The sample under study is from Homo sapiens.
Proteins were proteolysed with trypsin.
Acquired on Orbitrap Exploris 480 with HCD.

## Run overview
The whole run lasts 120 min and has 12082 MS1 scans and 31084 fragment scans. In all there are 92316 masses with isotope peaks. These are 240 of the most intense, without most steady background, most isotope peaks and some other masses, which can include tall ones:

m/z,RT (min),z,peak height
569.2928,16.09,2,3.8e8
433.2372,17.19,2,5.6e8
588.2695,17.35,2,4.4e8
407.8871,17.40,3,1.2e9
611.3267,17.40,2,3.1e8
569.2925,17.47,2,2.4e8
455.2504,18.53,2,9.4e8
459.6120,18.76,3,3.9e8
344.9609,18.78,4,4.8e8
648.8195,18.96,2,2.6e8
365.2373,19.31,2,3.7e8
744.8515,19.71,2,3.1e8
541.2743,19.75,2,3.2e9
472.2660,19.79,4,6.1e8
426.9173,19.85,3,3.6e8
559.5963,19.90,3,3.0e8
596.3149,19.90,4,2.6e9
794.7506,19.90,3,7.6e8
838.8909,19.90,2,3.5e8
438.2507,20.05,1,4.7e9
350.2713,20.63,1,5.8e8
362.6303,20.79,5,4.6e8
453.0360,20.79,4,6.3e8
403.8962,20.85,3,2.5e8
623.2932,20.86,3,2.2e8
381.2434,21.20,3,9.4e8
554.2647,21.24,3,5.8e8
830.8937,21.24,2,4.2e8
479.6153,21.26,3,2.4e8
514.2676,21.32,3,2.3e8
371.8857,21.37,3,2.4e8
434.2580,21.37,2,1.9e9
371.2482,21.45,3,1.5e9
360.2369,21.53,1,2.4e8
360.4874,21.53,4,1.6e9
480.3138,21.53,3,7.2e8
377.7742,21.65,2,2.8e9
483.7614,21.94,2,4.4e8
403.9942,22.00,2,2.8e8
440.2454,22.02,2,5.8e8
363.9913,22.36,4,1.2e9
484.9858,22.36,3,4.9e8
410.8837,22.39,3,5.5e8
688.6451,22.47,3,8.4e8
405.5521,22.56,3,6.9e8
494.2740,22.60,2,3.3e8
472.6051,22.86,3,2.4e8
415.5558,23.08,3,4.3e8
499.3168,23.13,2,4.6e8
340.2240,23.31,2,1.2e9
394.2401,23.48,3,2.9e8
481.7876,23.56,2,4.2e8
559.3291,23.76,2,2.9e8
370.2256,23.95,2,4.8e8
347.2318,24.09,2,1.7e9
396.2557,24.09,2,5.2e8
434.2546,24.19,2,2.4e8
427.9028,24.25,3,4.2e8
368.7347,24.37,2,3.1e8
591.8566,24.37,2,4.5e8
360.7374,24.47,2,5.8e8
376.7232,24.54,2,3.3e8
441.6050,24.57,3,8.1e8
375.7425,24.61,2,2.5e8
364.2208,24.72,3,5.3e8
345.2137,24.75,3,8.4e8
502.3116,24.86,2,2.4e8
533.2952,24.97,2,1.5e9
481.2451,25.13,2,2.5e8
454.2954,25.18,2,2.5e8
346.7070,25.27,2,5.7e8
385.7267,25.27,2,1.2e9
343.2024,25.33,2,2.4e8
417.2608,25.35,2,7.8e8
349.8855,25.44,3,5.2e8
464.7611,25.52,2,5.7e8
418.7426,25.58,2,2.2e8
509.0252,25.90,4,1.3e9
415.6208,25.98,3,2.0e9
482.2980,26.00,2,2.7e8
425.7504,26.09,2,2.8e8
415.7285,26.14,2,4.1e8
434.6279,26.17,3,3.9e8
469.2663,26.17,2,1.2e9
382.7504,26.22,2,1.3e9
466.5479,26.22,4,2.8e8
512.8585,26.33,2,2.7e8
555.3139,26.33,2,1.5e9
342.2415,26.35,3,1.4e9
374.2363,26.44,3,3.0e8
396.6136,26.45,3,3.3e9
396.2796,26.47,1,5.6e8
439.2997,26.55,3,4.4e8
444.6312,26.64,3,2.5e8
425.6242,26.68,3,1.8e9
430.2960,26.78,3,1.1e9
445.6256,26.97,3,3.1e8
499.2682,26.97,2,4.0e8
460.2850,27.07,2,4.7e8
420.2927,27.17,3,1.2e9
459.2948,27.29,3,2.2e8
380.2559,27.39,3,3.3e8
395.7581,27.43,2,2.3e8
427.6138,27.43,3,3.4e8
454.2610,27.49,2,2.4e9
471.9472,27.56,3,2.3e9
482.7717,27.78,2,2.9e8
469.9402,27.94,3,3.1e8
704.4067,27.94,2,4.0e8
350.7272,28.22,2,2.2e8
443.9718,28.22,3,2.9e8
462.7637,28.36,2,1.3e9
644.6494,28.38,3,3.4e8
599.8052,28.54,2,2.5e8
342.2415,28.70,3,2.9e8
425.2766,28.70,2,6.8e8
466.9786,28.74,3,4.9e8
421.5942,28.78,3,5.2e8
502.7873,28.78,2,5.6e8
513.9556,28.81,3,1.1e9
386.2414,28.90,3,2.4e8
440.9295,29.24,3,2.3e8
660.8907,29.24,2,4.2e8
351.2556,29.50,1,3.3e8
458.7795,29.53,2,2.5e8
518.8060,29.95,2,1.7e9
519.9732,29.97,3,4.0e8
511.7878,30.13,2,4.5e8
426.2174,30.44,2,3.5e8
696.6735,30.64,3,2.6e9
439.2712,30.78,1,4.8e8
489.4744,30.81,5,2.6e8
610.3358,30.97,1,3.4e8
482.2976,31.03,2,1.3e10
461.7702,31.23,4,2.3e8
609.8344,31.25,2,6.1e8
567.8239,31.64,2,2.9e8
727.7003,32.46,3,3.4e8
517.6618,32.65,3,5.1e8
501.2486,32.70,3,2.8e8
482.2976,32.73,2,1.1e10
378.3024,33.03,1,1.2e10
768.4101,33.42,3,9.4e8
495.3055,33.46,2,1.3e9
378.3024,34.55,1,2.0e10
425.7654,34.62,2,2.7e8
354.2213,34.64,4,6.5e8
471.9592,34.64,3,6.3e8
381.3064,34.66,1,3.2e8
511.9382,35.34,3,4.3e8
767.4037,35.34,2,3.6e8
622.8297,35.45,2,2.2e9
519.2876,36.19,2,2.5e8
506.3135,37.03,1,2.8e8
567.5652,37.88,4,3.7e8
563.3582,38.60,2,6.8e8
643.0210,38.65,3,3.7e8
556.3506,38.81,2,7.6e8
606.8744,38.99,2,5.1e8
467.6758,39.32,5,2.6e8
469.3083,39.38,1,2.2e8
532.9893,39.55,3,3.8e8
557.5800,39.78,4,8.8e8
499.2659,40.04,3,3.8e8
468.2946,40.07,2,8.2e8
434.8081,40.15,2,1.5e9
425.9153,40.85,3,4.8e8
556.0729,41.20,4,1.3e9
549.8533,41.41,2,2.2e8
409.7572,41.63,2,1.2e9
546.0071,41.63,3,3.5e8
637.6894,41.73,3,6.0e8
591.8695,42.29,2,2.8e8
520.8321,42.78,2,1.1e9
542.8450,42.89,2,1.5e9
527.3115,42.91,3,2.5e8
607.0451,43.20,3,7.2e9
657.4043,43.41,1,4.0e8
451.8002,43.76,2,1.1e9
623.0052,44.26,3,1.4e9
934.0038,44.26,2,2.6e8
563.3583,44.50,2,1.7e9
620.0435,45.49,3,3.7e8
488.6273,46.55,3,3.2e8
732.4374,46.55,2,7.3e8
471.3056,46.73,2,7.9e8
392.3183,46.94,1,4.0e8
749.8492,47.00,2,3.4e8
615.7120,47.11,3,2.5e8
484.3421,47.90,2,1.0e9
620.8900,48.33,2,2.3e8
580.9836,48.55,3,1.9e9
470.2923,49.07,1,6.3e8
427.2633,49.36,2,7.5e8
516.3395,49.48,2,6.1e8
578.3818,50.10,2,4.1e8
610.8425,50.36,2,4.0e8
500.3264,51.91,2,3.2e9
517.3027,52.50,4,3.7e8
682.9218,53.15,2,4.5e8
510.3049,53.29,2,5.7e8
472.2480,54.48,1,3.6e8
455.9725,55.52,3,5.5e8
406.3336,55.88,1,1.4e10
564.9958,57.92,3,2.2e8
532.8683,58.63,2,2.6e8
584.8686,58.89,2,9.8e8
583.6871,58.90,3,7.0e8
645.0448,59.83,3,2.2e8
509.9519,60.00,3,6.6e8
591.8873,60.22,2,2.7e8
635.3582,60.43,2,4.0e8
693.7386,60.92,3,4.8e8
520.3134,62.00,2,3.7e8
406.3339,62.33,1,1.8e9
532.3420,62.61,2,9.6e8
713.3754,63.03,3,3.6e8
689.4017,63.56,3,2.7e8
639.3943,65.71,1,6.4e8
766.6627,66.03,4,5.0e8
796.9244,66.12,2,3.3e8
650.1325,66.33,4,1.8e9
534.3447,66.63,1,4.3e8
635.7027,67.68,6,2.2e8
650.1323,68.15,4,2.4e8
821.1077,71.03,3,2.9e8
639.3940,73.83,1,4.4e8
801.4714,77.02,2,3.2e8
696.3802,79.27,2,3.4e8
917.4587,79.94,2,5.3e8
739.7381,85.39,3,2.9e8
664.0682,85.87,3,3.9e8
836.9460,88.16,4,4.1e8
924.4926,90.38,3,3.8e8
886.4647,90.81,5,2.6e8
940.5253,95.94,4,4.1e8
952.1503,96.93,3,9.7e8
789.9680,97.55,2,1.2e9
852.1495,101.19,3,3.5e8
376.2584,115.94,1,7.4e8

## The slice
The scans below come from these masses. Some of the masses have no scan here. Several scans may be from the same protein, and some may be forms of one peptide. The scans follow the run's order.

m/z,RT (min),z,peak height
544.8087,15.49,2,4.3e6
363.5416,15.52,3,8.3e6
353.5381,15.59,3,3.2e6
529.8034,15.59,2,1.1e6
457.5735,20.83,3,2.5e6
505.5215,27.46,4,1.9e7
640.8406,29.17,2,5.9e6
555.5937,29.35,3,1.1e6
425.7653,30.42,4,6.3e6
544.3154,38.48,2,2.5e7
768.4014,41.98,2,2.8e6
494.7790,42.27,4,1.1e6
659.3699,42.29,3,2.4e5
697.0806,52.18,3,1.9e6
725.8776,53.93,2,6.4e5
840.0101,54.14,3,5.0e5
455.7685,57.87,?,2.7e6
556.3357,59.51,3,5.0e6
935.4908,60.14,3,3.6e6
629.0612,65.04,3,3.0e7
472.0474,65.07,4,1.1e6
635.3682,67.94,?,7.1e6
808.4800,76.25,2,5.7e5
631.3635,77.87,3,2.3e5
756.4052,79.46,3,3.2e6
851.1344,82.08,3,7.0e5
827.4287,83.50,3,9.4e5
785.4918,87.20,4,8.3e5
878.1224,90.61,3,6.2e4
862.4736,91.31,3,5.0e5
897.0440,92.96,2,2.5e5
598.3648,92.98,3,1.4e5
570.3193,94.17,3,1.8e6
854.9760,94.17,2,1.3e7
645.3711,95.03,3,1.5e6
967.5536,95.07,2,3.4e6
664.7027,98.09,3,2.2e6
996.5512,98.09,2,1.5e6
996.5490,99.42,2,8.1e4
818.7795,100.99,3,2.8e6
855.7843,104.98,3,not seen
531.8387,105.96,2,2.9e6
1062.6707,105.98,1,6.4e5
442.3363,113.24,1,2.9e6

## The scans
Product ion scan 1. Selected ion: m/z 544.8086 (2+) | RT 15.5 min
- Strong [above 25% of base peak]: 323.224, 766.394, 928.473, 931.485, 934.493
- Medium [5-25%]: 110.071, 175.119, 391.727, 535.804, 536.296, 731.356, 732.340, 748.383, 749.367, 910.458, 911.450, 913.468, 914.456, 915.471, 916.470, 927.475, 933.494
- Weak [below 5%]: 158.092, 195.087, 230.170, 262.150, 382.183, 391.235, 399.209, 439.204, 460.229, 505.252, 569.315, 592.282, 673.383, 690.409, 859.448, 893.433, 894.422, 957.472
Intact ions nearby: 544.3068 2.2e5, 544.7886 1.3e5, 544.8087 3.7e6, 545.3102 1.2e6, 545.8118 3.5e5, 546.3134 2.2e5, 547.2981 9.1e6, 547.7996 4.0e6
Peak annotations:
175.119  y1 +R
262.150  y2 +S
399.209  y3 +H
569.315  y5 +LG
690.409  b4
158.092  y1-NH3
382.183  y3-NH3
439.204  y4-NH3
673.383  b4-NH3
535.804  precursor-H2O²⁺
536.296  precursor-NH3²⁺
110.071  imm. H
Interpretation: (tmtpro)-QSLGHSR
How sure: probable
Also possible: none found
Source protein: Hornerin (HRNR, Q86YZ3), a common contaminant

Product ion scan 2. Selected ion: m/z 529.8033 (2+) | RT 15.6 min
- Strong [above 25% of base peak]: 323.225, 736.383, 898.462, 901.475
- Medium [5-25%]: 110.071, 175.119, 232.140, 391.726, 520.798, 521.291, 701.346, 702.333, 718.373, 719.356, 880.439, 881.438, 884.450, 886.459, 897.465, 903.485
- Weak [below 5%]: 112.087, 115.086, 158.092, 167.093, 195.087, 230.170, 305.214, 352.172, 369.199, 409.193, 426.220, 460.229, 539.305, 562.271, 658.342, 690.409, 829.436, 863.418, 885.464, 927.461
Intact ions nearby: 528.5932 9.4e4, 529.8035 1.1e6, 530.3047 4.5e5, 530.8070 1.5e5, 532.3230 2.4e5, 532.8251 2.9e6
Peak annotations:
175.119  y1 +R
232.140  y2 +G
369.199  y3 +H
426.220  y4 +G
539.305  y5 +L
690.409  b4
158.092  y1-NH3
352.172  y3-NH3
409.193  y4-NH3
520.798  precursor-H2O²⁺
521.291  precursor-NH3²⁺
110.071  imm. H
112.087  imm. R-NH3
305.214  intact tag
Interpretation: (tmtpro)-QSLGHGR
How sure: secure
Also possible: none found
Source protein: Hornerin (HRNR, Q86YZ3), a common contaminant

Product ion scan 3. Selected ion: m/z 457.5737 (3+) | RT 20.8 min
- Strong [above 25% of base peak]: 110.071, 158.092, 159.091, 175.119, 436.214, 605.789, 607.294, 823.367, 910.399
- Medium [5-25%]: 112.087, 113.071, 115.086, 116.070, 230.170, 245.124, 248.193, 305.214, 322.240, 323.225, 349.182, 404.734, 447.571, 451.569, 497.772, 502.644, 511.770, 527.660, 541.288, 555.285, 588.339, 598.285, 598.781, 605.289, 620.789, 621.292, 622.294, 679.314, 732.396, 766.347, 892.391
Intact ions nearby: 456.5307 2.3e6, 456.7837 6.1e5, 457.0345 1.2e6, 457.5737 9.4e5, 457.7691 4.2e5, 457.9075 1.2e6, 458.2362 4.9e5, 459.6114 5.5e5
Peak annotations:
175.119  y1 +R
349.182  y3 +SS
436.214  y4 +S
622.294  y5 +W
679.314  y6 +G
766.347  y7 +S
823.367  y8 +G
910.399  y9 +S
511.770  b7²⁺
555.285  b8²⁺ +S
158.092  y1-NH3
245.124  y2-NH3
892.391  y9-H2O
588.339  b3-NH3
732.396  b5-NH3
451.569  precursor-H2O³⁺
112.087  imm. R-NH3
159.091  imm. W
305.214  intact tag
Interpretation: (tmtpro)-RSGSGWSSSR
How sure: secure
Also possible: none found
Source protein: Hornerin (HRNR, Q86YZ3), a common contaminant

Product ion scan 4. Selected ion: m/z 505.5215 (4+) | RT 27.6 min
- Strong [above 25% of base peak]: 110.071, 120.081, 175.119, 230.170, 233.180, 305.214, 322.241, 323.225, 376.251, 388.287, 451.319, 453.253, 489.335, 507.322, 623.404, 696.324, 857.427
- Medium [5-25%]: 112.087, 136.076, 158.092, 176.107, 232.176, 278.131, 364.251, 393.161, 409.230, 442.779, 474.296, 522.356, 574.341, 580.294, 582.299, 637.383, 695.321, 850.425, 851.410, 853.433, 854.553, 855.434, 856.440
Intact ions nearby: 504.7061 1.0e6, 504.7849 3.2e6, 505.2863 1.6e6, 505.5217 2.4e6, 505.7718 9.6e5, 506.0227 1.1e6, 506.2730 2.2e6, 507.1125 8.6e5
Peak annotations:
175.119  y1 +R
409.230  y3 +PH
580.294  y5 +GN
695.321  y6 +N(deam)
376.251  b1 +(tmtpro)-A
489.335  b2 +I
158.092  y1-NH3
110.071  imm. H
112.087  imm. R-NH3
305.214  intact tag
Interpretation: (tmtpro)-AIC(cam)ENK(tmtpro)N(deam)GNPHR
How sure: probable
Also possible: none found
Source protein: Angiogenin (ANG, P03950)

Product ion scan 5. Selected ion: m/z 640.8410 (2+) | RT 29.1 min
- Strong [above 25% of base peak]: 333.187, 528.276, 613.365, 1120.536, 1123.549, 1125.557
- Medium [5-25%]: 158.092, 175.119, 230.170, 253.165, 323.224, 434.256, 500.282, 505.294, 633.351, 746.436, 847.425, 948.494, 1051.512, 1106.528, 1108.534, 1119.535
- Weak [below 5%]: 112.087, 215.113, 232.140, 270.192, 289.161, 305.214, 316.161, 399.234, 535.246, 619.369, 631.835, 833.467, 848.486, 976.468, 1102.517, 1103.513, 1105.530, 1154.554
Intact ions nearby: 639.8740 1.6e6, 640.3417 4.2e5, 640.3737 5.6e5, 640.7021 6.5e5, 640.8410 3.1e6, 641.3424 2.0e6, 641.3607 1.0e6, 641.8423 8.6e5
Peak annotations:
175.119  y1 +R
232.140  y2 +G
333.187  y3 +T
535.246  y5 +SD
847.425  y8 +AQI
434.256  b1 +(tmtpro)-E
505.294  b2 +A
633.351  b3 +Q
746.436  b4 +I
833.467  b5 +S
948.494  b6 +D
158.092  y1-NH3
215.113  y2-NH3
316.161  y3-NH3
631.835  precursor-H2O²⁺
112.087  imm. R-NH3
305.214  intact tag
Interpretation: (tmtpro)-EAQISDTGR
How sure: secure
Also possible: none found
Source protein: Hemicentin-1 (HMCN1, Q96RW7)

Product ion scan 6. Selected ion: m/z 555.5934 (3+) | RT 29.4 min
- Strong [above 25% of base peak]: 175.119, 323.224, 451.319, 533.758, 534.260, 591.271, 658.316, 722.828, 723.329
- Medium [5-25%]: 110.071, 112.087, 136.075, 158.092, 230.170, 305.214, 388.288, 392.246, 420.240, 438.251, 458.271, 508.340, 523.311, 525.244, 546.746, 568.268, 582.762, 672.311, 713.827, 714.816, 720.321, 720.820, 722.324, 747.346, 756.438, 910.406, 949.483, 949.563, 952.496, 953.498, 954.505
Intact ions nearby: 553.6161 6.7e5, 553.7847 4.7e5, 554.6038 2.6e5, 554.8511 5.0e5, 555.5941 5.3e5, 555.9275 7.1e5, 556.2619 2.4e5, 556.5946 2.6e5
Peak annotations:
175.119  y1 +R
420.240  b1 +(tmtpro)-D
672.311  b8²⁺
158.092  y1-NH3
458.271  y4-CH4SO
747.346  y6-CH4SO
910.406  y7-CH4SO
392.246  a1
534.260  precursor-CH4SO³⁺
112.087  imm. R-NH3
136.075  imm. Y
305.214  intact tag
Interpretation: (tmtpro)-DDRYC(cam)ESIM(ox)R
How sure: probable
Also possible: none found
Source protein: Angiogenin (ANG, P03950)

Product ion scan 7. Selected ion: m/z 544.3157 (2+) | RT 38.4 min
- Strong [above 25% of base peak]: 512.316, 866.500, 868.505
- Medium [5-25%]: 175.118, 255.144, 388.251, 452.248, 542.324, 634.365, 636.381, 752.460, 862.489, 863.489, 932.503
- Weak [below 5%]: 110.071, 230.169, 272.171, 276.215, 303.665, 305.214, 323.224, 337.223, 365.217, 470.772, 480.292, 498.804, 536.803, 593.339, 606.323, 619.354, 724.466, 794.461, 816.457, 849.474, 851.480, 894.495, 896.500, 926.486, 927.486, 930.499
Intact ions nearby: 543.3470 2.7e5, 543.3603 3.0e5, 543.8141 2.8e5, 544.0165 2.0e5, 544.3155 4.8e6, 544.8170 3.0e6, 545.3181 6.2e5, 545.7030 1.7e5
Peak annotations:
175.118  y1 +R
272.171  y2 +P
636.381  y6
452.248  b1 +(tmtpro)-M(ox)
606.323  b3 +PG
816.457  b5 +PL
255.144  y2-NH3
619.354  y6-NH3
542.324  b3-CH4SO
752.460  b5-CH4SO
512.316  precursor-CH4SO²⁺
305.214  intact tag
Interpretation: (tmtpro)-M(ox)PGPLPR
How sure: probable
Also possible: none found
Source protein: Fibromodulin (FMOD, Q06828)

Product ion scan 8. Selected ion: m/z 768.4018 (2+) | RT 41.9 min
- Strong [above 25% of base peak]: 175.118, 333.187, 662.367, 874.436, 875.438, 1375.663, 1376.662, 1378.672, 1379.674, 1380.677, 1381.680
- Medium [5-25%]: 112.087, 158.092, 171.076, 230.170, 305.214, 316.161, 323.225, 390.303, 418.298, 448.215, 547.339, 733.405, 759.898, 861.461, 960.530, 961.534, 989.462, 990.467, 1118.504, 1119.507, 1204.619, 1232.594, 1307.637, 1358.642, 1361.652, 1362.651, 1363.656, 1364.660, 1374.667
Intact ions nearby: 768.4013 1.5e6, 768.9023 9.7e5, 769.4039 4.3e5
Peak annotations:
175.118  y1 +R
333.187  y3 +TG
448.215  y4 +D
874.436  y8
989.462  y9 +D
1118.504  y10 +E
418.298  b1 +(tmtpro)-I
547.339  b2 +E
662.367  b3 +D
733.405  b4 +A
861.461  b5 +Q
960.530  b6 +V
158.092  y1-NH3
316.161  y3-NH3
390.303  a1
112.087  imm. R-NH3
305.214  intact tag
875.438  y8 isotope
961.534  b6 isotope
990.467  y9 isotope
Interpretation: (tmtpro)-IEDAQVQDTGR
How sure: secure
Also possible: none found
Source protein: Hemicentin-1 (HMCN1, Q96RW7)

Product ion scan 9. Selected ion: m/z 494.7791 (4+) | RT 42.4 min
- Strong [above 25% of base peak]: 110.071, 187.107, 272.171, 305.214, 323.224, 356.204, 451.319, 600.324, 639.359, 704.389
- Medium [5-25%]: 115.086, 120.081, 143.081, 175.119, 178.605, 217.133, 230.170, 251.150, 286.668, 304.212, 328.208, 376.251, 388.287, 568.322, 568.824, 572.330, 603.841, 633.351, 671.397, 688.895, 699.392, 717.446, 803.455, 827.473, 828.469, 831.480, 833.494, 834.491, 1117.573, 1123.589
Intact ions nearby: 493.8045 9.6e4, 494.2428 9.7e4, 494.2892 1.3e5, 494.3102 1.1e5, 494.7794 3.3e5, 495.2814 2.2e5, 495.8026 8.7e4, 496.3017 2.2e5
Peak annotations:
175.119  y1 +R
304.212  y2²⁺ +K(tmtpro)
568.322  y7²⁺
603.841  y8²⁺ +A
639.359  y9²⁺ +A
688.895  y10²⁺ +V
356.204  b3 +RAQ
178.605  b3²⁺
600.324  b5 +PF
699.392  b6 +V
328.208  a3
572.330  a5
671.397  a6
120.081  imm. F
305.214  intact tag
568.824  y7²⁺ isotope
Interpretation: RAQPFVAAANIDDK(tmtpro)R
How sure: secure
Also possible: none found
Source protein: Isoform 2 of PDZ and LIM domain protein 3 (PDLIM3, Q53GG5-2) (or a close relative)

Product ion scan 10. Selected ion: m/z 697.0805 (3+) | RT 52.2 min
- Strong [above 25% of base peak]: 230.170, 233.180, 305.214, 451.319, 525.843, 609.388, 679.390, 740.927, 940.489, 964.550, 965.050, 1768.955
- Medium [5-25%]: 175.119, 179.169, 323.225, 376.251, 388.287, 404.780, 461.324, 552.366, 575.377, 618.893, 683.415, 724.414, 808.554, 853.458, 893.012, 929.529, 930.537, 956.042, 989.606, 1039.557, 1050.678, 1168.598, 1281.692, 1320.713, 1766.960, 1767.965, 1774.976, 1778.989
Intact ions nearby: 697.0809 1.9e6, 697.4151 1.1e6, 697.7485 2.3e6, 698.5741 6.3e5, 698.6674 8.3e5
Peak annotations:
451.319  y1 +K(tmtpro)
552.366  y2 +T
609.388  y3 +G
724.414  y4 +D
853.458  y5 +E
940.489  y6 +S
1039.557  y7 +V
1168.598  y8 +E
1281.692  y9 +I
376.251  b1 +(tmtpro)-A
808.554  b2 +K(tmtpro)
404.780  b2²⁺
461.324  b3²⁺ +I
1050.678  b4 +E
525.843  b4²⁺
575.377  b5²⁺ +V
618.893  b6²⁺ +S
683.415  b7²⁺ +E
740.927  b8²⁺ +D
305.214  intact tag
Interpretation: (tmtpro)-AK(tmtpro)IEVSEDGTK(tmtpro)
How sure: secure
Also possible: none found
Source protein: Glia-derived nexin (SERPINE2, P07093)

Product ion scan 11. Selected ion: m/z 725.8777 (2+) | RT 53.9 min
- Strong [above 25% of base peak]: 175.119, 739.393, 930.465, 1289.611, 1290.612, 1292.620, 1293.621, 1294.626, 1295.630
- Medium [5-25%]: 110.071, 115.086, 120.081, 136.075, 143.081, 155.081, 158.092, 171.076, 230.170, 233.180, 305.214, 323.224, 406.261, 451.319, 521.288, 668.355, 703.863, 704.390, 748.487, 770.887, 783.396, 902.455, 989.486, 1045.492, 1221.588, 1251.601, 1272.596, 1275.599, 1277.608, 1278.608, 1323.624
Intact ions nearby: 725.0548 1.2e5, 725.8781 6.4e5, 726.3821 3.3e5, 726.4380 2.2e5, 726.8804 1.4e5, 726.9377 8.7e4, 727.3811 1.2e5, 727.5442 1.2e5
Peak annotations:
175.119  y1 +R
783.396  y7
930.465  y8 +F
1045.492  y9 +D
406.261  b1 +(tmtpro)-T
521.288  b2 +D
668.355  b3 +F
739.393  b4 +A
902.455  b5 +Y
989.486  b6 +S
158.092  y1-NH3
120.081  imm. F
136.075  imm. Y
305.214  intact tag
Interpretation: (tmtpro)-TDFAYSSTVR
How sure: secure
Also possible: none found
Source protein: Complement component C8 beta chain (C8B, P07358)

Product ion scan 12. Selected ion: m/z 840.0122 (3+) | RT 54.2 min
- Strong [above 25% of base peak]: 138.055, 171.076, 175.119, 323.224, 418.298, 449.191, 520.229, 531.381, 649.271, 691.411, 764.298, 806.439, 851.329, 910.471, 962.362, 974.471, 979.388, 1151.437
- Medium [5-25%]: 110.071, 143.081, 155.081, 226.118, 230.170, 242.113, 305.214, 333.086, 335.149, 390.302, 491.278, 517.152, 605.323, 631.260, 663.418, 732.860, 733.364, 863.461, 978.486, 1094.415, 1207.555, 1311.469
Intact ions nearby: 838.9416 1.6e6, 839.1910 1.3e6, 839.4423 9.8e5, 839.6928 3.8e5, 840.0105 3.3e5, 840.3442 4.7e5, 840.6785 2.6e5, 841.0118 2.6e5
Peak annotations:
175.119  y1 +R
335.149  y2 +C(cam)
449.191  y3 +N
520.229  y4 +A
649.271  y5 +E
764.298  y6 +D
851.329  y7 +S
979.388  y8 +Q
1094.415  y9 +D
1151.437  y10 +G
1311.469  y11 +C(cam)
418.298  b1 +(tmtpro)-L
531.381  b2 +L
691.411  b3 +C(cam)
806.439  b4 +N(deam)
863.461  b5 +G
978.486  b6 +D
1207.555  b8 +ND
631.260  y5-H2O
962.362  y8-NH3
390.302  a1
663.418  a3
333.086  internal-C(cam)N(deam)G
305.214  intact tag
Interpretation: (tmtpro)-LLC(cam)N(deam)GDNDC(cam)GDQSDEANC(cam)R
How sure: secure
Also possible: none found
Source protein: Complement component C8 beta chain (C8B, P07358)

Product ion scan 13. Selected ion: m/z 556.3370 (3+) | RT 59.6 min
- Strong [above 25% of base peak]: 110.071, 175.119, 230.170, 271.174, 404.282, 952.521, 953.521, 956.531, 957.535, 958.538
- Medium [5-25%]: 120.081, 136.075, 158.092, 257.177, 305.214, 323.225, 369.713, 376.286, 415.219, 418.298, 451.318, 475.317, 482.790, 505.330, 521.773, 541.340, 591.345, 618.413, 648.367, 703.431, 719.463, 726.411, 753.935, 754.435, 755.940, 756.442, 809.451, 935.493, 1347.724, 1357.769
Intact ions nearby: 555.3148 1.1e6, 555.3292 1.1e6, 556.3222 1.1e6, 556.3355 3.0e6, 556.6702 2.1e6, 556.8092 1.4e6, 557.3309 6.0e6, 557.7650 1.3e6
Peak annotations:
175.119  y1 +R
482.790  y5²⁺
475.317  b2 +(tmtpro)-GI
703.431  b4 +LN(deam)
158.092  y1-NH3
305.214  intact tag
Interpretation: (tmtpro)-GILN(deam)EIK(tmtpro)DR
How sure: outside chance
Also possible: none found
Source protein: Complement component C8 beta chain (C8B, P07358), if the peptide is right

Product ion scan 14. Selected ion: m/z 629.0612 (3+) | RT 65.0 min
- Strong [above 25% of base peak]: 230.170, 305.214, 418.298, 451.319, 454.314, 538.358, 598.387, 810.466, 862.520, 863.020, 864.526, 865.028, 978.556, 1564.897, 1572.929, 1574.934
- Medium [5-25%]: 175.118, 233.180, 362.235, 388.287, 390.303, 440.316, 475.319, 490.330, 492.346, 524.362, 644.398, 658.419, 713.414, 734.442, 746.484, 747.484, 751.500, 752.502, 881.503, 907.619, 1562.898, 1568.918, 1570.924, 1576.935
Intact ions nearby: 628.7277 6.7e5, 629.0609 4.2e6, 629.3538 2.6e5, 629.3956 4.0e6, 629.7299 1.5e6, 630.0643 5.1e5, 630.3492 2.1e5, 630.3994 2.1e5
Peak annotations:
451.319  y1 +K(tmtpro)
598.387  y2 +F
713.414  y3 +D
810.466  y4 +P
881.503  y5 +A
978.556  y6 +P
734.442  y8²⁺ +GK(tmtpro)
418.298  b1 +(tmtpro)-I
475.319  b2 +G
907.619  b3 +K(tmtpro)
454.314  b3²⁺
538.358  b5²⁺ +PA
644.398  b7²⁺ +PD
390.303  a1
490.330  internal-GK(tmtpro)
658.419  internal-GK(tmtpro)PA
305.214  intact tag
Interpretation: (tmtpro)-IGK(tmtpro)PAPDFK(tmtpro)
How sure: secure
Also possible: none found
Source protein: Peroxiredoxin-2 (PRDX2, P32119)

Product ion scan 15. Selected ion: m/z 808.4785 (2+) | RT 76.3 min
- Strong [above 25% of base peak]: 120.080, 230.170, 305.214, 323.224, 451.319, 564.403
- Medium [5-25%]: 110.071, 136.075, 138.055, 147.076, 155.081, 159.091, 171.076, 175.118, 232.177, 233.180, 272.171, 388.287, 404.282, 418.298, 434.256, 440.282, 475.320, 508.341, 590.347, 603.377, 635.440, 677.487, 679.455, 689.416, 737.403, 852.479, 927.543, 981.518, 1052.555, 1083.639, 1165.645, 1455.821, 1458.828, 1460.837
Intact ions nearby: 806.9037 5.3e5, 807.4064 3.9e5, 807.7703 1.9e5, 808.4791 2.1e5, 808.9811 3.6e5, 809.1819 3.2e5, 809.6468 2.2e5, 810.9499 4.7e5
Peak annotations:
451.319  y1 +K(tmtpro)
564.403  y2 +L
635.440  y3 +A
927.543  y5 +YE
1083.639  y7 +GV
434.256  b1 +(tmtpro)-E
590.347  b3 +VG
689.416  b4 +V
852.479  b5 +Y
981.518  b6 +E
1052.555  b7 +A
1165.645  b8 +L
136.075  imm. Y
305.214  intact tag
Interpretation: (tmtpro)-EVGVYEALK(tmtpro)
How sure: secure
Also possible: none found
Source protein: Malate dehydrogenase, cytoplasmic (MDH1, P40925)

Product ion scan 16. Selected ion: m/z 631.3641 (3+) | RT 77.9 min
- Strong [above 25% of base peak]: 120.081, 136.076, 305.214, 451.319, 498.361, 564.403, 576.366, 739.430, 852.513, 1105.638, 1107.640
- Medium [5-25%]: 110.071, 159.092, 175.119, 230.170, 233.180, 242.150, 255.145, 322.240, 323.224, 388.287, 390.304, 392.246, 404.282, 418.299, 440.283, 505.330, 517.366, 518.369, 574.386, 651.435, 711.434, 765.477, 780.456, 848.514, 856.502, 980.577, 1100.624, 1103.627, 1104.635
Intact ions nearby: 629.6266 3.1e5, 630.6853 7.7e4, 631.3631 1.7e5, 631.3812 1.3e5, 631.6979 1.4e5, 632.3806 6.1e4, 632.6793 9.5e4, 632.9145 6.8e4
Peak annotations:
451.319  y1 +K(tmtpro)
564.403  y2 +L
651.435  y3 +S
765.477  y4 +N
392.246  b1 +(tmtpro)-S
505.330  b2 +I
576.366  b3 +A
739.430  b4 +Y
852.513  b5 +L
980.577  b6 +Q
848.514  y5-CH4SO
711.434  a4
242.150  internal-LQ
136.076  imm. Y
305.214  intact tag
Interpretation: (tmtpro)-SIAYLQM(ox)NSLK(tmtpro)
How sure: secure
Also possible: none found
Source protein: Immunoglobulin heavy variable 3-49 (IGHV3-49, A0A0A0MS15)

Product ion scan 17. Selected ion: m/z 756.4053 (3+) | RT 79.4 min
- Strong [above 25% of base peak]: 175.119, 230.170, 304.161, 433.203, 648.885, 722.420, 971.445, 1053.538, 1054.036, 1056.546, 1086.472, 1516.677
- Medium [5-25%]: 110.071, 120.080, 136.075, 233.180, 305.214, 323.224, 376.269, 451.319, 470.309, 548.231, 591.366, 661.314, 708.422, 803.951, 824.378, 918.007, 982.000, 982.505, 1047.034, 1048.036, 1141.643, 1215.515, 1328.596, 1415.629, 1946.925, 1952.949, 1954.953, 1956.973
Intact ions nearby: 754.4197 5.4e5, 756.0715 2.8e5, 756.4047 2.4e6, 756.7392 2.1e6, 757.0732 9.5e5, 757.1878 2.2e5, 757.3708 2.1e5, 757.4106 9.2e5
Peak annotations: -
Interpretation: unknown

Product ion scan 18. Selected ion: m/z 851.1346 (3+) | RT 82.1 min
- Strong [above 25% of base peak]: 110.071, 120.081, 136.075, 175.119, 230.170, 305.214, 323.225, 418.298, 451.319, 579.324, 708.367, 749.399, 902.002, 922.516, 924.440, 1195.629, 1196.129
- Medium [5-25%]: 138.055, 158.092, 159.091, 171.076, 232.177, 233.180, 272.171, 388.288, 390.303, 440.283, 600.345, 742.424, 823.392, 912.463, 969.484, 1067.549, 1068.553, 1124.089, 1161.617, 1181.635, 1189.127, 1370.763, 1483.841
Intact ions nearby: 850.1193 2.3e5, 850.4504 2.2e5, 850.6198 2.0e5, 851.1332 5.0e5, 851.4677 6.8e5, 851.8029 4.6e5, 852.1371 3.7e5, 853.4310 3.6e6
Peak annotations: -
Interpretation: not identified

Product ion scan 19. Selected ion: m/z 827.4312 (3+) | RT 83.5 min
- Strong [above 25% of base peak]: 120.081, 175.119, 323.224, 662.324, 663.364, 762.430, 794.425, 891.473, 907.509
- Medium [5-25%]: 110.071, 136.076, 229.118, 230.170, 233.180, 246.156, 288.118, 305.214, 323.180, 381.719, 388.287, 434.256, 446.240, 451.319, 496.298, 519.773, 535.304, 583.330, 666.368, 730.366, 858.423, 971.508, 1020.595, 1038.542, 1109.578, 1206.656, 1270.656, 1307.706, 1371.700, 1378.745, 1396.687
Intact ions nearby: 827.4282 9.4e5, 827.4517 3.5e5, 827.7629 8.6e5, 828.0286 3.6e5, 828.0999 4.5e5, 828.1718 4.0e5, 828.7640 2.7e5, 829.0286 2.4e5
Peak annotations:
175.119  y1 +R
246.156  y2 +A
496.298  y4 +HI
583.330  y5 +S
730.366  y6 +M(ox)
858.423  y7 +Q
971.508  y8 +L
1270.656  y11 +GEI
1371.700  y12 +T
434.256  b1 +(tmtpro)-E
535.304  b2 +T
663.364  b3 +Q
762.430  b4 +V
891.473  b5 +E
1038.542  b6 +F
1109.578  b7 +A
1396.687  b10 +TGE
666.368  y6-CH4SO
794.425  y7-CH4SO
907.509  y8-CH4SO
1020.595  y9-CH4SO
1206.656  y11-CH4SO
1307.706  y12-CH4SO
1378.745  y13-CH4SO
229.118  internal-VE
288.118  internal-TGE
110.071  imm. H
120.081  imm. F
305.214  intact tag
Interpretation: (tmtpro)-ETQVEFATGEILQM(ox)SHIAR
How sure: secure
Also possible: none found
Source protein: Hemicentin-1 (HMCN1, Q96RW7)

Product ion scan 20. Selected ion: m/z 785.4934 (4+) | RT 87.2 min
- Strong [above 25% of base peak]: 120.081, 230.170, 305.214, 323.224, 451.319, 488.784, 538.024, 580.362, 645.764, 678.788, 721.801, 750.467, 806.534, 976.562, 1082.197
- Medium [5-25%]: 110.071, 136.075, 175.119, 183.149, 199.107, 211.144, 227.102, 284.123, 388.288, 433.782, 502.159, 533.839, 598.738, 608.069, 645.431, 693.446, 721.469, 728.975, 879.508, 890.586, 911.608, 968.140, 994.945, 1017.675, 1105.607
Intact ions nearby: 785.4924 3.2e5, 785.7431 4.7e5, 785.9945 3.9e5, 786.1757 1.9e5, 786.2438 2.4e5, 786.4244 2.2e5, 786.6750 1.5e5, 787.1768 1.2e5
Peak annotations:
451.319  y1 +K(tmtpro)
580.362  y2 +E
693.446  y3 +L
750.467  y4 +G
879.508  y5 +E
976.562  y6 +P
488.784  y6²⁺
1105.607  y7 +E
533.839  b4²⁺
806.534  b6²⁺ +IK(tmtpro)
538.024  b6³⁺
911.608  b8²⁺ +PL
608.069  b8³⁺
968.140  b9²⁺ +L
645.764  b9³⁺
1017.675  b10²⁺ +V
678.788  b10³⁺
1082.197  b11²⁺ +E
721.801  b11³⁺
183.149  internal-PL-CO
199.107  internal-EP-CO
211.144  internal-PL
227.102  internal-EP
284.123  internal-PEG
305.214  intact tag
Interpretation: (tmtpro)-K(tmtpro)DTIIK(tmtpro)PLLVEPEGLEK(tmtpro)
How sure: secure
Also possible: none found
Source protein: Alpha-2-macroglobulin (A2M, Q7SIH1, Bos taurus), a common contaminant

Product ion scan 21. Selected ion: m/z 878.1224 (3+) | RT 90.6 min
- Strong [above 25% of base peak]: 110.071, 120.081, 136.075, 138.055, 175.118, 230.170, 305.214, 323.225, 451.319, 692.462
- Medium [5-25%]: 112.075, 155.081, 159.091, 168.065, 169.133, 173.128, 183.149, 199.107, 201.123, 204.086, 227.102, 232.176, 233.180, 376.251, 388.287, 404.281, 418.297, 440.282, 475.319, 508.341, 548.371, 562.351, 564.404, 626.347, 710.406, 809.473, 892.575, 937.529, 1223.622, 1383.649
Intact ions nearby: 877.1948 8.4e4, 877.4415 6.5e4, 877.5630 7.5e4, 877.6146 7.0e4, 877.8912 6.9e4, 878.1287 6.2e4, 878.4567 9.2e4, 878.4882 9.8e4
Peak annotations:
451.319  y1 +K(tmtpro)
564.404  y2 +I
692.462  y4 +GA
892.575  y6 +SI
710.406  b3 +(tmtpro)-ELY
809.473  b4 +V
937.529  b5 +Q
1223.622  b9
1383.649  b10 +C(cam)
136.075  imm. Y
305.214  intact tag
Interpretation: (tmtpro)-ELYVQGGGDC(cam)PEMSIGAIK(tmtpro)
How sure: secure
Also possible: none found
Source protein: Hemicentin-1 (HMCN1, Q96RW7)

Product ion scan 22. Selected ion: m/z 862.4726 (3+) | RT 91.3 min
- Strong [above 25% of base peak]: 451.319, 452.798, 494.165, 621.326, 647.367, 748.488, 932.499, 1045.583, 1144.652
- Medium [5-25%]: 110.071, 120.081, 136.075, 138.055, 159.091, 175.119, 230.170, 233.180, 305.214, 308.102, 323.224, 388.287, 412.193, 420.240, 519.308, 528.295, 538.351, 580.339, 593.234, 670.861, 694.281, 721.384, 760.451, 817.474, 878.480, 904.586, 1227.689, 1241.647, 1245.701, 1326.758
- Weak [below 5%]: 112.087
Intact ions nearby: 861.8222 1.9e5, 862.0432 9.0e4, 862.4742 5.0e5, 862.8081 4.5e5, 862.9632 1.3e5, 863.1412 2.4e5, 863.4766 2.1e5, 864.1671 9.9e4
Peak annotations:
451.319  y1 +K(tmtpro)
538.351  y2 +S
748.488  y4 +PL
904.586  y5 +R
452.798  y5²⁺
528.295  y6²⁺ +C(triox)
1241.647  y8 +GE
621.326  y8²⁺
670.861  y9²⁺ +V
721.384  y10²⁺ +T
420.240  b1 +(tmtpro)-D
519.308  b2 +V
647.367  b3 +Q
760.451  b4 +I
817.474  b5 +G
932.499  b6 +D
1045.583  b7 +I
1144.652  b8 +V
1245.701  b9 +T
1227.689  b9-H2O
1326.758  b10-H2O
308.102  internal-C(triox)R
494.165  internal-GEC(triox)R
112.087  imm. R-NH3
305.214  intact tag
Interpretation: (tmtpro)-DVQIGDIVTVGEC(triox)RPLSK(tmtpro)
How sure: probable
Also possible: none found
Source protein: Small ribosomal subunit protein uS17 (RPS11, P62280)

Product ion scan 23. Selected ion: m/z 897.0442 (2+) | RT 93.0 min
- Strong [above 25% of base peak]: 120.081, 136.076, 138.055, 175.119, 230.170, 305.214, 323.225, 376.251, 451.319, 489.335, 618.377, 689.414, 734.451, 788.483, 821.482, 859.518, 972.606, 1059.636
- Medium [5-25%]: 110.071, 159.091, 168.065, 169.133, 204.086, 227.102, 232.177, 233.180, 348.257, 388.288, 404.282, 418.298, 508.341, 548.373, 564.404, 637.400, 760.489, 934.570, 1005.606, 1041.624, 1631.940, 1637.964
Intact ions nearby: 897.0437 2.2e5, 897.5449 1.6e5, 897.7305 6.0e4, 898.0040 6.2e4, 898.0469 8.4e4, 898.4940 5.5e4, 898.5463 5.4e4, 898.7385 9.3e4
Peak annotations:
451.319  y1 +K(tmtpro)
637.400  y2 +W
734.451  y3 +P
821.482  y4 +S
934.570  y5 +I
1005.606  y6 +A
376.251  b1 +(tmtpro)-A
489.335  b2 +I
618.377  b3 +E
689.414  b4 +A
788.483  b5 +V
859.518  b6 +A
972.606  b7 +I
1059.636  b8 +S
1041.624  b8-H2O
348.257  a1
760.489  a5
159.091  imm. W
305.214  intact tag
Interpretation: (tmtpro)-AIEAVAISPWK(tmtpro)
How sure: secure
Also possible: none found
Source protein: Aminopeptidase B (RNPEP, Q9H4A4)

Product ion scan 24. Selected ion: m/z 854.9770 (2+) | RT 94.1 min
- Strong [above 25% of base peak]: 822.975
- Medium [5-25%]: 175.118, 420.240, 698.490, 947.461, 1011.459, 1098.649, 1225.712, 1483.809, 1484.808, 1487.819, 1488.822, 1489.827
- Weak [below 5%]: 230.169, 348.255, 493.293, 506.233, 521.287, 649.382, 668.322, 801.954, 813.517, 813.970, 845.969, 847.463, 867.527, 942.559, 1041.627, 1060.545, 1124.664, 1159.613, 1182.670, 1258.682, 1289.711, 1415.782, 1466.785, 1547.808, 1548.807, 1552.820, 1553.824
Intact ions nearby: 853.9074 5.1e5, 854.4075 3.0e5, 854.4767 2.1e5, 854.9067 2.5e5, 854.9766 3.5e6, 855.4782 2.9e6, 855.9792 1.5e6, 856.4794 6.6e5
Peak annotations:
175.118  y1 +R
698.490  y6
813.517  y7 +D
942.559  y8 +E
1041.627  y9 +V
1289.711  y11 +TM(ox)
420.240  b1 +(tmtpro)-D
521.287  b2 +T
668.322  b3 +M(ox)
1011.459  b6 +VED
1124.664  y10-CH4SO
1225.712  y11-CH4SO
947.461  b6-CH4SO
1060.545  b7-CH4SO
1159.613  b8-CH4SO
1258.682  b9-CH4SO
493.293  a2
822.975  precursor-CH4SO²⁺
845.969  precursor-H2O²⁺
Interpretation: (tmtpro)-DTM(ox)VEDLVVLVR
How sure: secure
Also possible: none found
Source protein: Complement component C8 beta chain (C8B, P07358)

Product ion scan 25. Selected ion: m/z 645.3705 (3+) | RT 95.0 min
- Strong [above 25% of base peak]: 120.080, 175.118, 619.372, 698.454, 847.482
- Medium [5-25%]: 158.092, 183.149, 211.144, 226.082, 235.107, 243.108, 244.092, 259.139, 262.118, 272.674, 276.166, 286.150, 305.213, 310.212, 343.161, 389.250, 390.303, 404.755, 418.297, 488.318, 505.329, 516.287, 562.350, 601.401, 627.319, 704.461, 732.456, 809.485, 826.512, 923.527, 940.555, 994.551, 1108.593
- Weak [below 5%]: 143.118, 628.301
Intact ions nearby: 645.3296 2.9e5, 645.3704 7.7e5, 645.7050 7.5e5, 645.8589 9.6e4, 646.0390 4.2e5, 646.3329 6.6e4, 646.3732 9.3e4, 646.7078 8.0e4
Peak annotations:
175.118  y1 +R
276.166  y2 +T
389.250  y3 +I
488.318  y4 +V
601.401  y5 +L
698.454  y6 +P
826.512  y7 +Q
940.555  y8 +N
418.297  b1 +(tmtpro)-L
505.329  b2 +S
562.350  b3 +G
619.372  b4 +G
732.456  b5 +I
847.482  b6 +D
994.551  b7 +F
1108.593  b8 +N
158.092  y1-NH3
259.139  y2-NH3
809.485  y7-NH3
404.755  y7-H2O²⁺
923.527  y8-NH3
390.303  a1
704.461  a5
183.149  internal-PL-CO
211.144  internal-PL
243.108  internal-NQ
262.118  internal-FN
310.212  internal-PLV
343.161  internal-GGID
120.080  imm. F
305.213  intact tag
Interpretation: (tmtpro)-LSGGIDFNQPLVITR
How sure: secure
Also possible: none found
Source protein: Isoform 2 of PDZ and LIM domain protein 3 (PDLIM3, Q53GG5-2) (or a close relative)

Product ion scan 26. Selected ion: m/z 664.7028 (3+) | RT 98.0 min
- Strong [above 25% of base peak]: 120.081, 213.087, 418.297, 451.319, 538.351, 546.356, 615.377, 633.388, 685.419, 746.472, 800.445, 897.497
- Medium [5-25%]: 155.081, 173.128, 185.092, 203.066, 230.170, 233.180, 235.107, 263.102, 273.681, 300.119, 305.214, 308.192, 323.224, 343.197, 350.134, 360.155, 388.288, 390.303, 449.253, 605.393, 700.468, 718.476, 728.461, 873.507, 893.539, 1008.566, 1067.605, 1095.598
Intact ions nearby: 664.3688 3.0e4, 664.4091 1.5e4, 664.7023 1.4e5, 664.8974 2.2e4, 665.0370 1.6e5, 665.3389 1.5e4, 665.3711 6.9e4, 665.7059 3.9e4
Peak annotations:
451.319  y1 +K(tmtpro)
538.351  y2 +S
685.419  y3 +F
800.445  y4 +D
897.497  y5 +P
449.253  y5²⁺
418.297  b1 +(tmtpro)-L
546.356  b2 +Q
633.388  b3 +S
746.472  b4 +L
893.539  b5 +F
1008.566  b6 +D
1095.598  b7 +S
615.377  b3-H2O
728.461  b4-H2O
390.303  a1
605.393  a3
718.476  a4
1067.605  a7
185.092  internal-SP
203.066  internal-DS
213.087  internal-PD
235.107  internal-FS
263.102  internal-FD
300.119  internal-DSP
350.134  internal-FDS
360.155  internal-PDF
120.081  imm. F
305.214  intact tag
Interpretation: (tmtpro)-LQSLFDSPDFSK(tmtpro)
How sure: secure
Also possible: none found
Source protein: Pigment epithelium-derived factor (SERPINF1, P36955)

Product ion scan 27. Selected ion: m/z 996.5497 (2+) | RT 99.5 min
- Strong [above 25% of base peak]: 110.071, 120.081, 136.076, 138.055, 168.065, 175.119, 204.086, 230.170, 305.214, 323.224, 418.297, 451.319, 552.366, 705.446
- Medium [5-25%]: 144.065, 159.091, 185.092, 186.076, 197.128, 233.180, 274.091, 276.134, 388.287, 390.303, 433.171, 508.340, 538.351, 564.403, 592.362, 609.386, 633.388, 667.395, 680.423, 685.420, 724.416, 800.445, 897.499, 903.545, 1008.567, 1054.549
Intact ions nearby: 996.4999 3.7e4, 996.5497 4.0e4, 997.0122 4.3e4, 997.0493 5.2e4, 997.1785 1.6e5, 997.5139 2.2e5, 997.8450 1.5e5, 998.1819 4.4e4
Same neutral mass as scan 26, in a different charge state. Shared peaks include scan 26's b1, b3, b6, y1, y2, y3, y4 and y5.
Peak annotations:
451.319  y1 +K(tmtpro)
538.351  y2 +S
685.420  y3 +F
800.445  y4 +D
897.499  y5 +P
418.297  b1 +(tmtpro)-L
633.388  b3 +QS
1008.567  b6 +LFD
390.303  a1
120.081  imm. F
305.214  intact tag
Interpretation: (tmtpro)-LQSLFDSPDFSK(tmtpro)
How sure: secure
Also possible: none found
Source protein: Pigment epithelium-derived factor (SERPINF1, P36955)

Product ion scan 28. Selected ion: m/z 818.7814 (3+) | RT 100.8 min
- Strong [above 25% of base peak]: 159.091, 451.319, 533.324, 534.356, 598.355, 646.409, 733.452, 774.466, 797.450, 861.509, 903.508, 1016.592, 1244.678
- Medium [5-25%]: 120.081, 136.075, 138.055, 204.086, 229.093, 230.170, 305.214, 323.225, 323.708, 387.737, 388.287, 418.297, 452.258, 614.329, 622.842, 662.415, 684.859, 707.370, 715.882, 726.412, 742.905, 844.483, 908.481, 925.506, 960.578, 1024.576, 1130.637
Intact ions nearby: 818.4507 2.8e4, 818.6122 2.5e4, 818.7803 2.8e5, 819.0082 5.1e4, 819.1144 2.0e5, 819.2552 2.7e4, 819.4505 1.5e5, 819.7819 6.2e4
Peak annotations:
451.319  y1 +K(tmtpro)
598.355  y2 +M(ox)
726.412  y3 +Q
797.450  y4 +A
925.506  y5 +Q
1024.576  y6 +V
418.297  b1 +(tmtpro)-L
533.324  b2 +D
646.409  b3 +L
774.466  b4 +Q
903.508  b5 +E
1016.592  b6 +I
1130.637  b7 +N
1244.678  b8 +N
534.356  y2-CH4SO
662.415  y3-CH4SO
733.452  y4-CH4SO
861.509  y5-CH4SO
908.481  y5-NH3
960.578  y6-CH4SO
229.093  internal-NN
159.091  imm. W
305.214  intact tag
Interpretation: (tmtpro)-LDLQEINNWVQAQM(ox)K(tmtpro)
How sure: secure
Also possible: none found
Source protein: Pigment epithelium-derived factor (SERPINF1, P36955)

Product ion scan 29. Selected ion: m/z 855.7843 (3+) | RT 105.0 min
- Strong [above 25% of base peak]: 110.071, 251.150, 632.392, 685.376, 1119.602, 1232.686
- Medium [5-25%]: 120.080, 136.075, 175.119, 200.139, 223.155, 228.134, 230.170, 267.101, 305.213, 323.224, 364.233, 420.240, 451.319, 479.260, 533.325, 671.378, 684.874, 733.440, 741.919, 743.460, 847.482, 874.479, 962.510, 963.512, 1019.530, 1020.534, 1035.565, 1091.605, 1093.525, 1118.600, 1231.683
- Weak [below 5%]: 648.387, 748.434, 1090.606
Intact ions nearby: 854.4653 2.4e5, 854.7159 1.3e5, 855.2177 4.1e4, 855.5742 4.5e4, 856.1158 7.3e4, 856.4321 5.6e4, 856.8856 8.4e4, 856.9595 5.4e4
Peak annotations:
175.119  y1 +R
533.325  b2 +(tmtpro)-VE
743.460  b4 +PL
1035.565  b6 +YE
120.080  imm. F
136.075  imm. Y
305.213  intact tag
Interpretation: (tmtpro)-VEPLYELVTATDFAYSSTVR
How sure: uncertain
Also possible: none found
Source protein: Complement component C8 beta chain (C8B, P07358), if the peptide is right

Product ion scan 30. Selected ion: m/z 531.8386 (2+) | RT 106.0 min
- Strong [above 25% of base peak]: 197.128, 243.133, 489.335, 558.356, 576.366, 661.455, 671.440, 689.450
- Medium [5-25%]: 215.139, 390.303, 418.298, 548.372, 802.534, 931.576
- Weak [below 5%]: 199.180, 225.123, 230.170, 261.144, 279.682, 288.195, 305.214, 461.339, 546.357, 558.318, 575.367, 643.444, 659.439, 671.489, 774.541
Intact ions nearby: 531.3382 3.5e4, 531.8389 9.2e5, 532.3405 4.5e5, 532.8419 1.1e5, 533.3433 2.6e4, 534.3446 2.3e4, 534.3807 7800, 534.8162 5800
Peak annotations:
261.144  y2 +EI
418.298  b1 +(tmtpro)-L
489.335  b2 +A
576.366  b3 +S
689.450  b4 +L
802.534  b5 +I
931.576  b6 +E
243.133  y2-H2O
558.356  b3-H2O
671.440  b4-H2O
390.303  a1
461.339  a2
548.372  a3
661.455  a4
774.541  a5
305.214  intact tag
Interpretation: (tmtpro)-LASLIEI
How sure: probable
Also possible: none found
Source protein: Fibromodulin (FMOD, Q06828) (or a close relative)

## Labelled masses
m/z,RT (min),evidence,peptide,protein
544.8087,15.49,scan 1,(tmtpro)-QSLGHSR,"HRNR, a contaminant"
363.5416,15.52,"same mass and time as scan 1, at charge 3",(tmtpro)-QSLGHSR,"HRNR, a contaminant"
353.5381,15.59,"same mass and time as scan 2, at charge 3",(tmtpro)-QSLGHGR,"HRNR, a contaminant"
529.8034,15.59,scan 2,(tmtpro)-QSLGHGR,"HRNR, a contaminant"
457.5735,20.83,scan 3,(tmtpro)-RSGSGWSSSR,"HRNR, a contaminant"
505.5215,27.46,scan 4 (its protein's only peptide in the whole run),(tmtpro)-AIC(cam)ENK(tmtpro)N(deam)GNPHR,ANG (rests on one peptide)
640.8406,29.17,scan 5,(tmtpro)-EAQISDTGR,HMCN1
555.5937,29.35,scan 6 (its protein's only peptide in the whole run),(tmtpro)-DDRYC(cam)ESIM(ox)R,ANG (rests on one peptide)
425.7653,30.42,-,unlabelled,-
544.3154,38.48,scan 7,(tmtpro)-M(ox)PGPLPR,FMOD
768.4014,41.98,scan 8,(tmtpro)-IEDAQVQDTGR,HMCN1
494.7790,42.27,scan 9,RAQPFVAAANIDDK(tmtpro)R,PDLIM3 (or a close relative)
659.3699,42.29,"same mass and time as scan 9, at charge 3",RAQPFVAAANIDDK(tmtpro)R,PDLIM3 (or a close relative)
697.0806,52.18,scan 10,(tmtpro)-AK(tmtpro)IEVSEDGTK(tmtpro),SERPINE2
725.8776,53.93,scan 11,(tmtpro)-TDFAYSSTVR,C8B
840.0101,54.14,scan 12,(tmtpro)-LLC(cam)N(deam)GDNDC(cam)GDQSDEANC(cam)R,C8B
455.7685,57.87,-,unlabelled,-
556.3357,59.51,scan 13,(tmtpro)-GILN(deam)EIK(tmtpro)DR (only a guess),"C8B, if the peptide is right"
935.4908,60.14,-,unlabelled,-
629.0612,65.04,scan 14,(tmtpro)-IGK(tmtpro)PAPDFK(tmtpro),PRDX2
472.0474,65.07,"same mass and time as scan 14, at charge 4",(tmtpro)-IGK(tmtpro)PAPDFK(tmtpro),PRDX2
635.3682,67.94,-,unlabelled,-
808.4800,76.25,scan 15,(tmtpro)-EVGVYEALK(tmtpro),MDH1
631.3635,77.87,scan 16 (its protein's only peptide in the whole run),(tmtpro)-SIAYLQM(ox)NSLK(tmtpro),IGHV3-49 (rests on one peptide)
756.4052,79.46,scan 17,unlabelled,-
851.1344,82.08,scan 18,unlabelled,-
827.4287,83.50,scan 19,(tmtpro)-ETQVEFATGEILQM(ox)SHIAR,HMCN1
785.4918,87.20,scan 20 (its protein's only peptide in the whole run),(tmtpro)-K(tmtpro)DTIIK(tmtpro)PLLVEPEGLEK(tmtpro),"A2M of Bos taurus, a contaminant (rests on one peptide)"
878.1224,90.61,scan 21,(tmtpro)-ELYVQGGGDC(cam)PEMSIGAIK(tmtpro),HMCN1
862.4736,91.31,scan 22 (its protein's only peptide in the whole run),(tmtpro)-DVQIGDIVTVGEC(triox)RPLSK(tmtpro),RPS11 (rests on one peptide)
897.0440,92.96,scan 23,(tmtpro)-AIEAVAISPWK(tmtpro),RNPEP
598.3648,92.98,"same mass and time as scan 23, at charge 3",(tmtpro)-AIEAVAISPWK(tmtpro),RNPEP
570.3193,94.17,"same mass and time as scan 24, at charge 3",(tmtpro)-DTM(ox)VEDLVVLVR,C8B
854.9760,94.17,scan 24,(tmtpro)-DTM(ox)VEDLVVLVR,C8B
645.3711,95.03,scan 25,(tmtpro)-LSGGIDFNQPLVITR,PDLIM3 (or a close relative)
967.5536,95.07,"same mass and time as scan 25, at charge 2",(tmtpro)-LSGGIDFNQPLVITR,PDLIM3 (or a close relative)
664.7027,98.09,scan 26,(tmtpro)-LQSLFDSPDFSK(tmtpro),SERPINF1
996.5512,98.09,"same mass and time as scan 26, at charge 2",(tmtpro)-LQSLFDSPDFSK(tmtpro),SERPINF1
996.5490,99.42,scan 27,(tmtpro)-LQSLFDSPDFSK(tmtpro),SERPINF1
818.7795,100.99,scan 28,(tmtpro)-LDLQEINNWVQAQM(ox)K(tmtpro),SERPINF1
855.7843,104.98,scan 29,(tmtpro)-VEPLYELVTATDFAYSSTVR (uncertain),"C8B, if the peptide is right"
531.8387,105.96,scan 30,(tmtpro)-LASLIEI,FMOD (or a close relative)
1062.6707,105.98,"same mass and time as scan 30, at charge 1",(tmtpro)-LASLIEI,FMOD (or a close relative)
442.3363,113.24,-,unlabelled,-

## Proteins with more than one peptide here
- Scans 1, 2 and 3: 3 peptides of Hornerin (HRNR, Q86YZ3), a common contaminant. These scans cover residues 292-298, 526-532 and 1028-1037 of its 2850 residues.
- Scans 4 and 6: 2 peptides of Angiogenin (ANG, P03950). These scans cover residues 46-55 and 79-90 of its 147 residues.
- Scans 5, 8, 19 and 21: 4 peptides of Hemicentin-1 (HMCN1, Q96RW7). These scans cover residues 109-127, 2161-2171, 2734-2742 and 4958-4976 of its 5635 residues.
- Scans 7 and 30: 2 peptides of Fibromodulin (FMOD, Q06828). These scans cover residues 170-176 and 370-376 of its 376 residues. 1 of the peptides could also come from a close relative.
- Scans 9 and 25: 2 peptides of Isoform 2 of PDZ and LIM domain protein 3 (PDLIM3, Q53GG5-2). These scans cover residues 17-31 and 122-136 of its 316 residues. Each could also come from a close relative.
- Scans 11, 12 and 24: 3 peptides of Complement component C8 beta chain (C8B, P07358). These scans cover residues 138-156, 417-428 and 477-486 of its 591 residues. Scans 13 and 29 may belong here too.
- Scans 26, 27 and 28: 2 peptides of Pigment epithelium-derived factor (SERPINF1, P36955). These scans cover residues 175-189 and 334-345 of its 418 residues.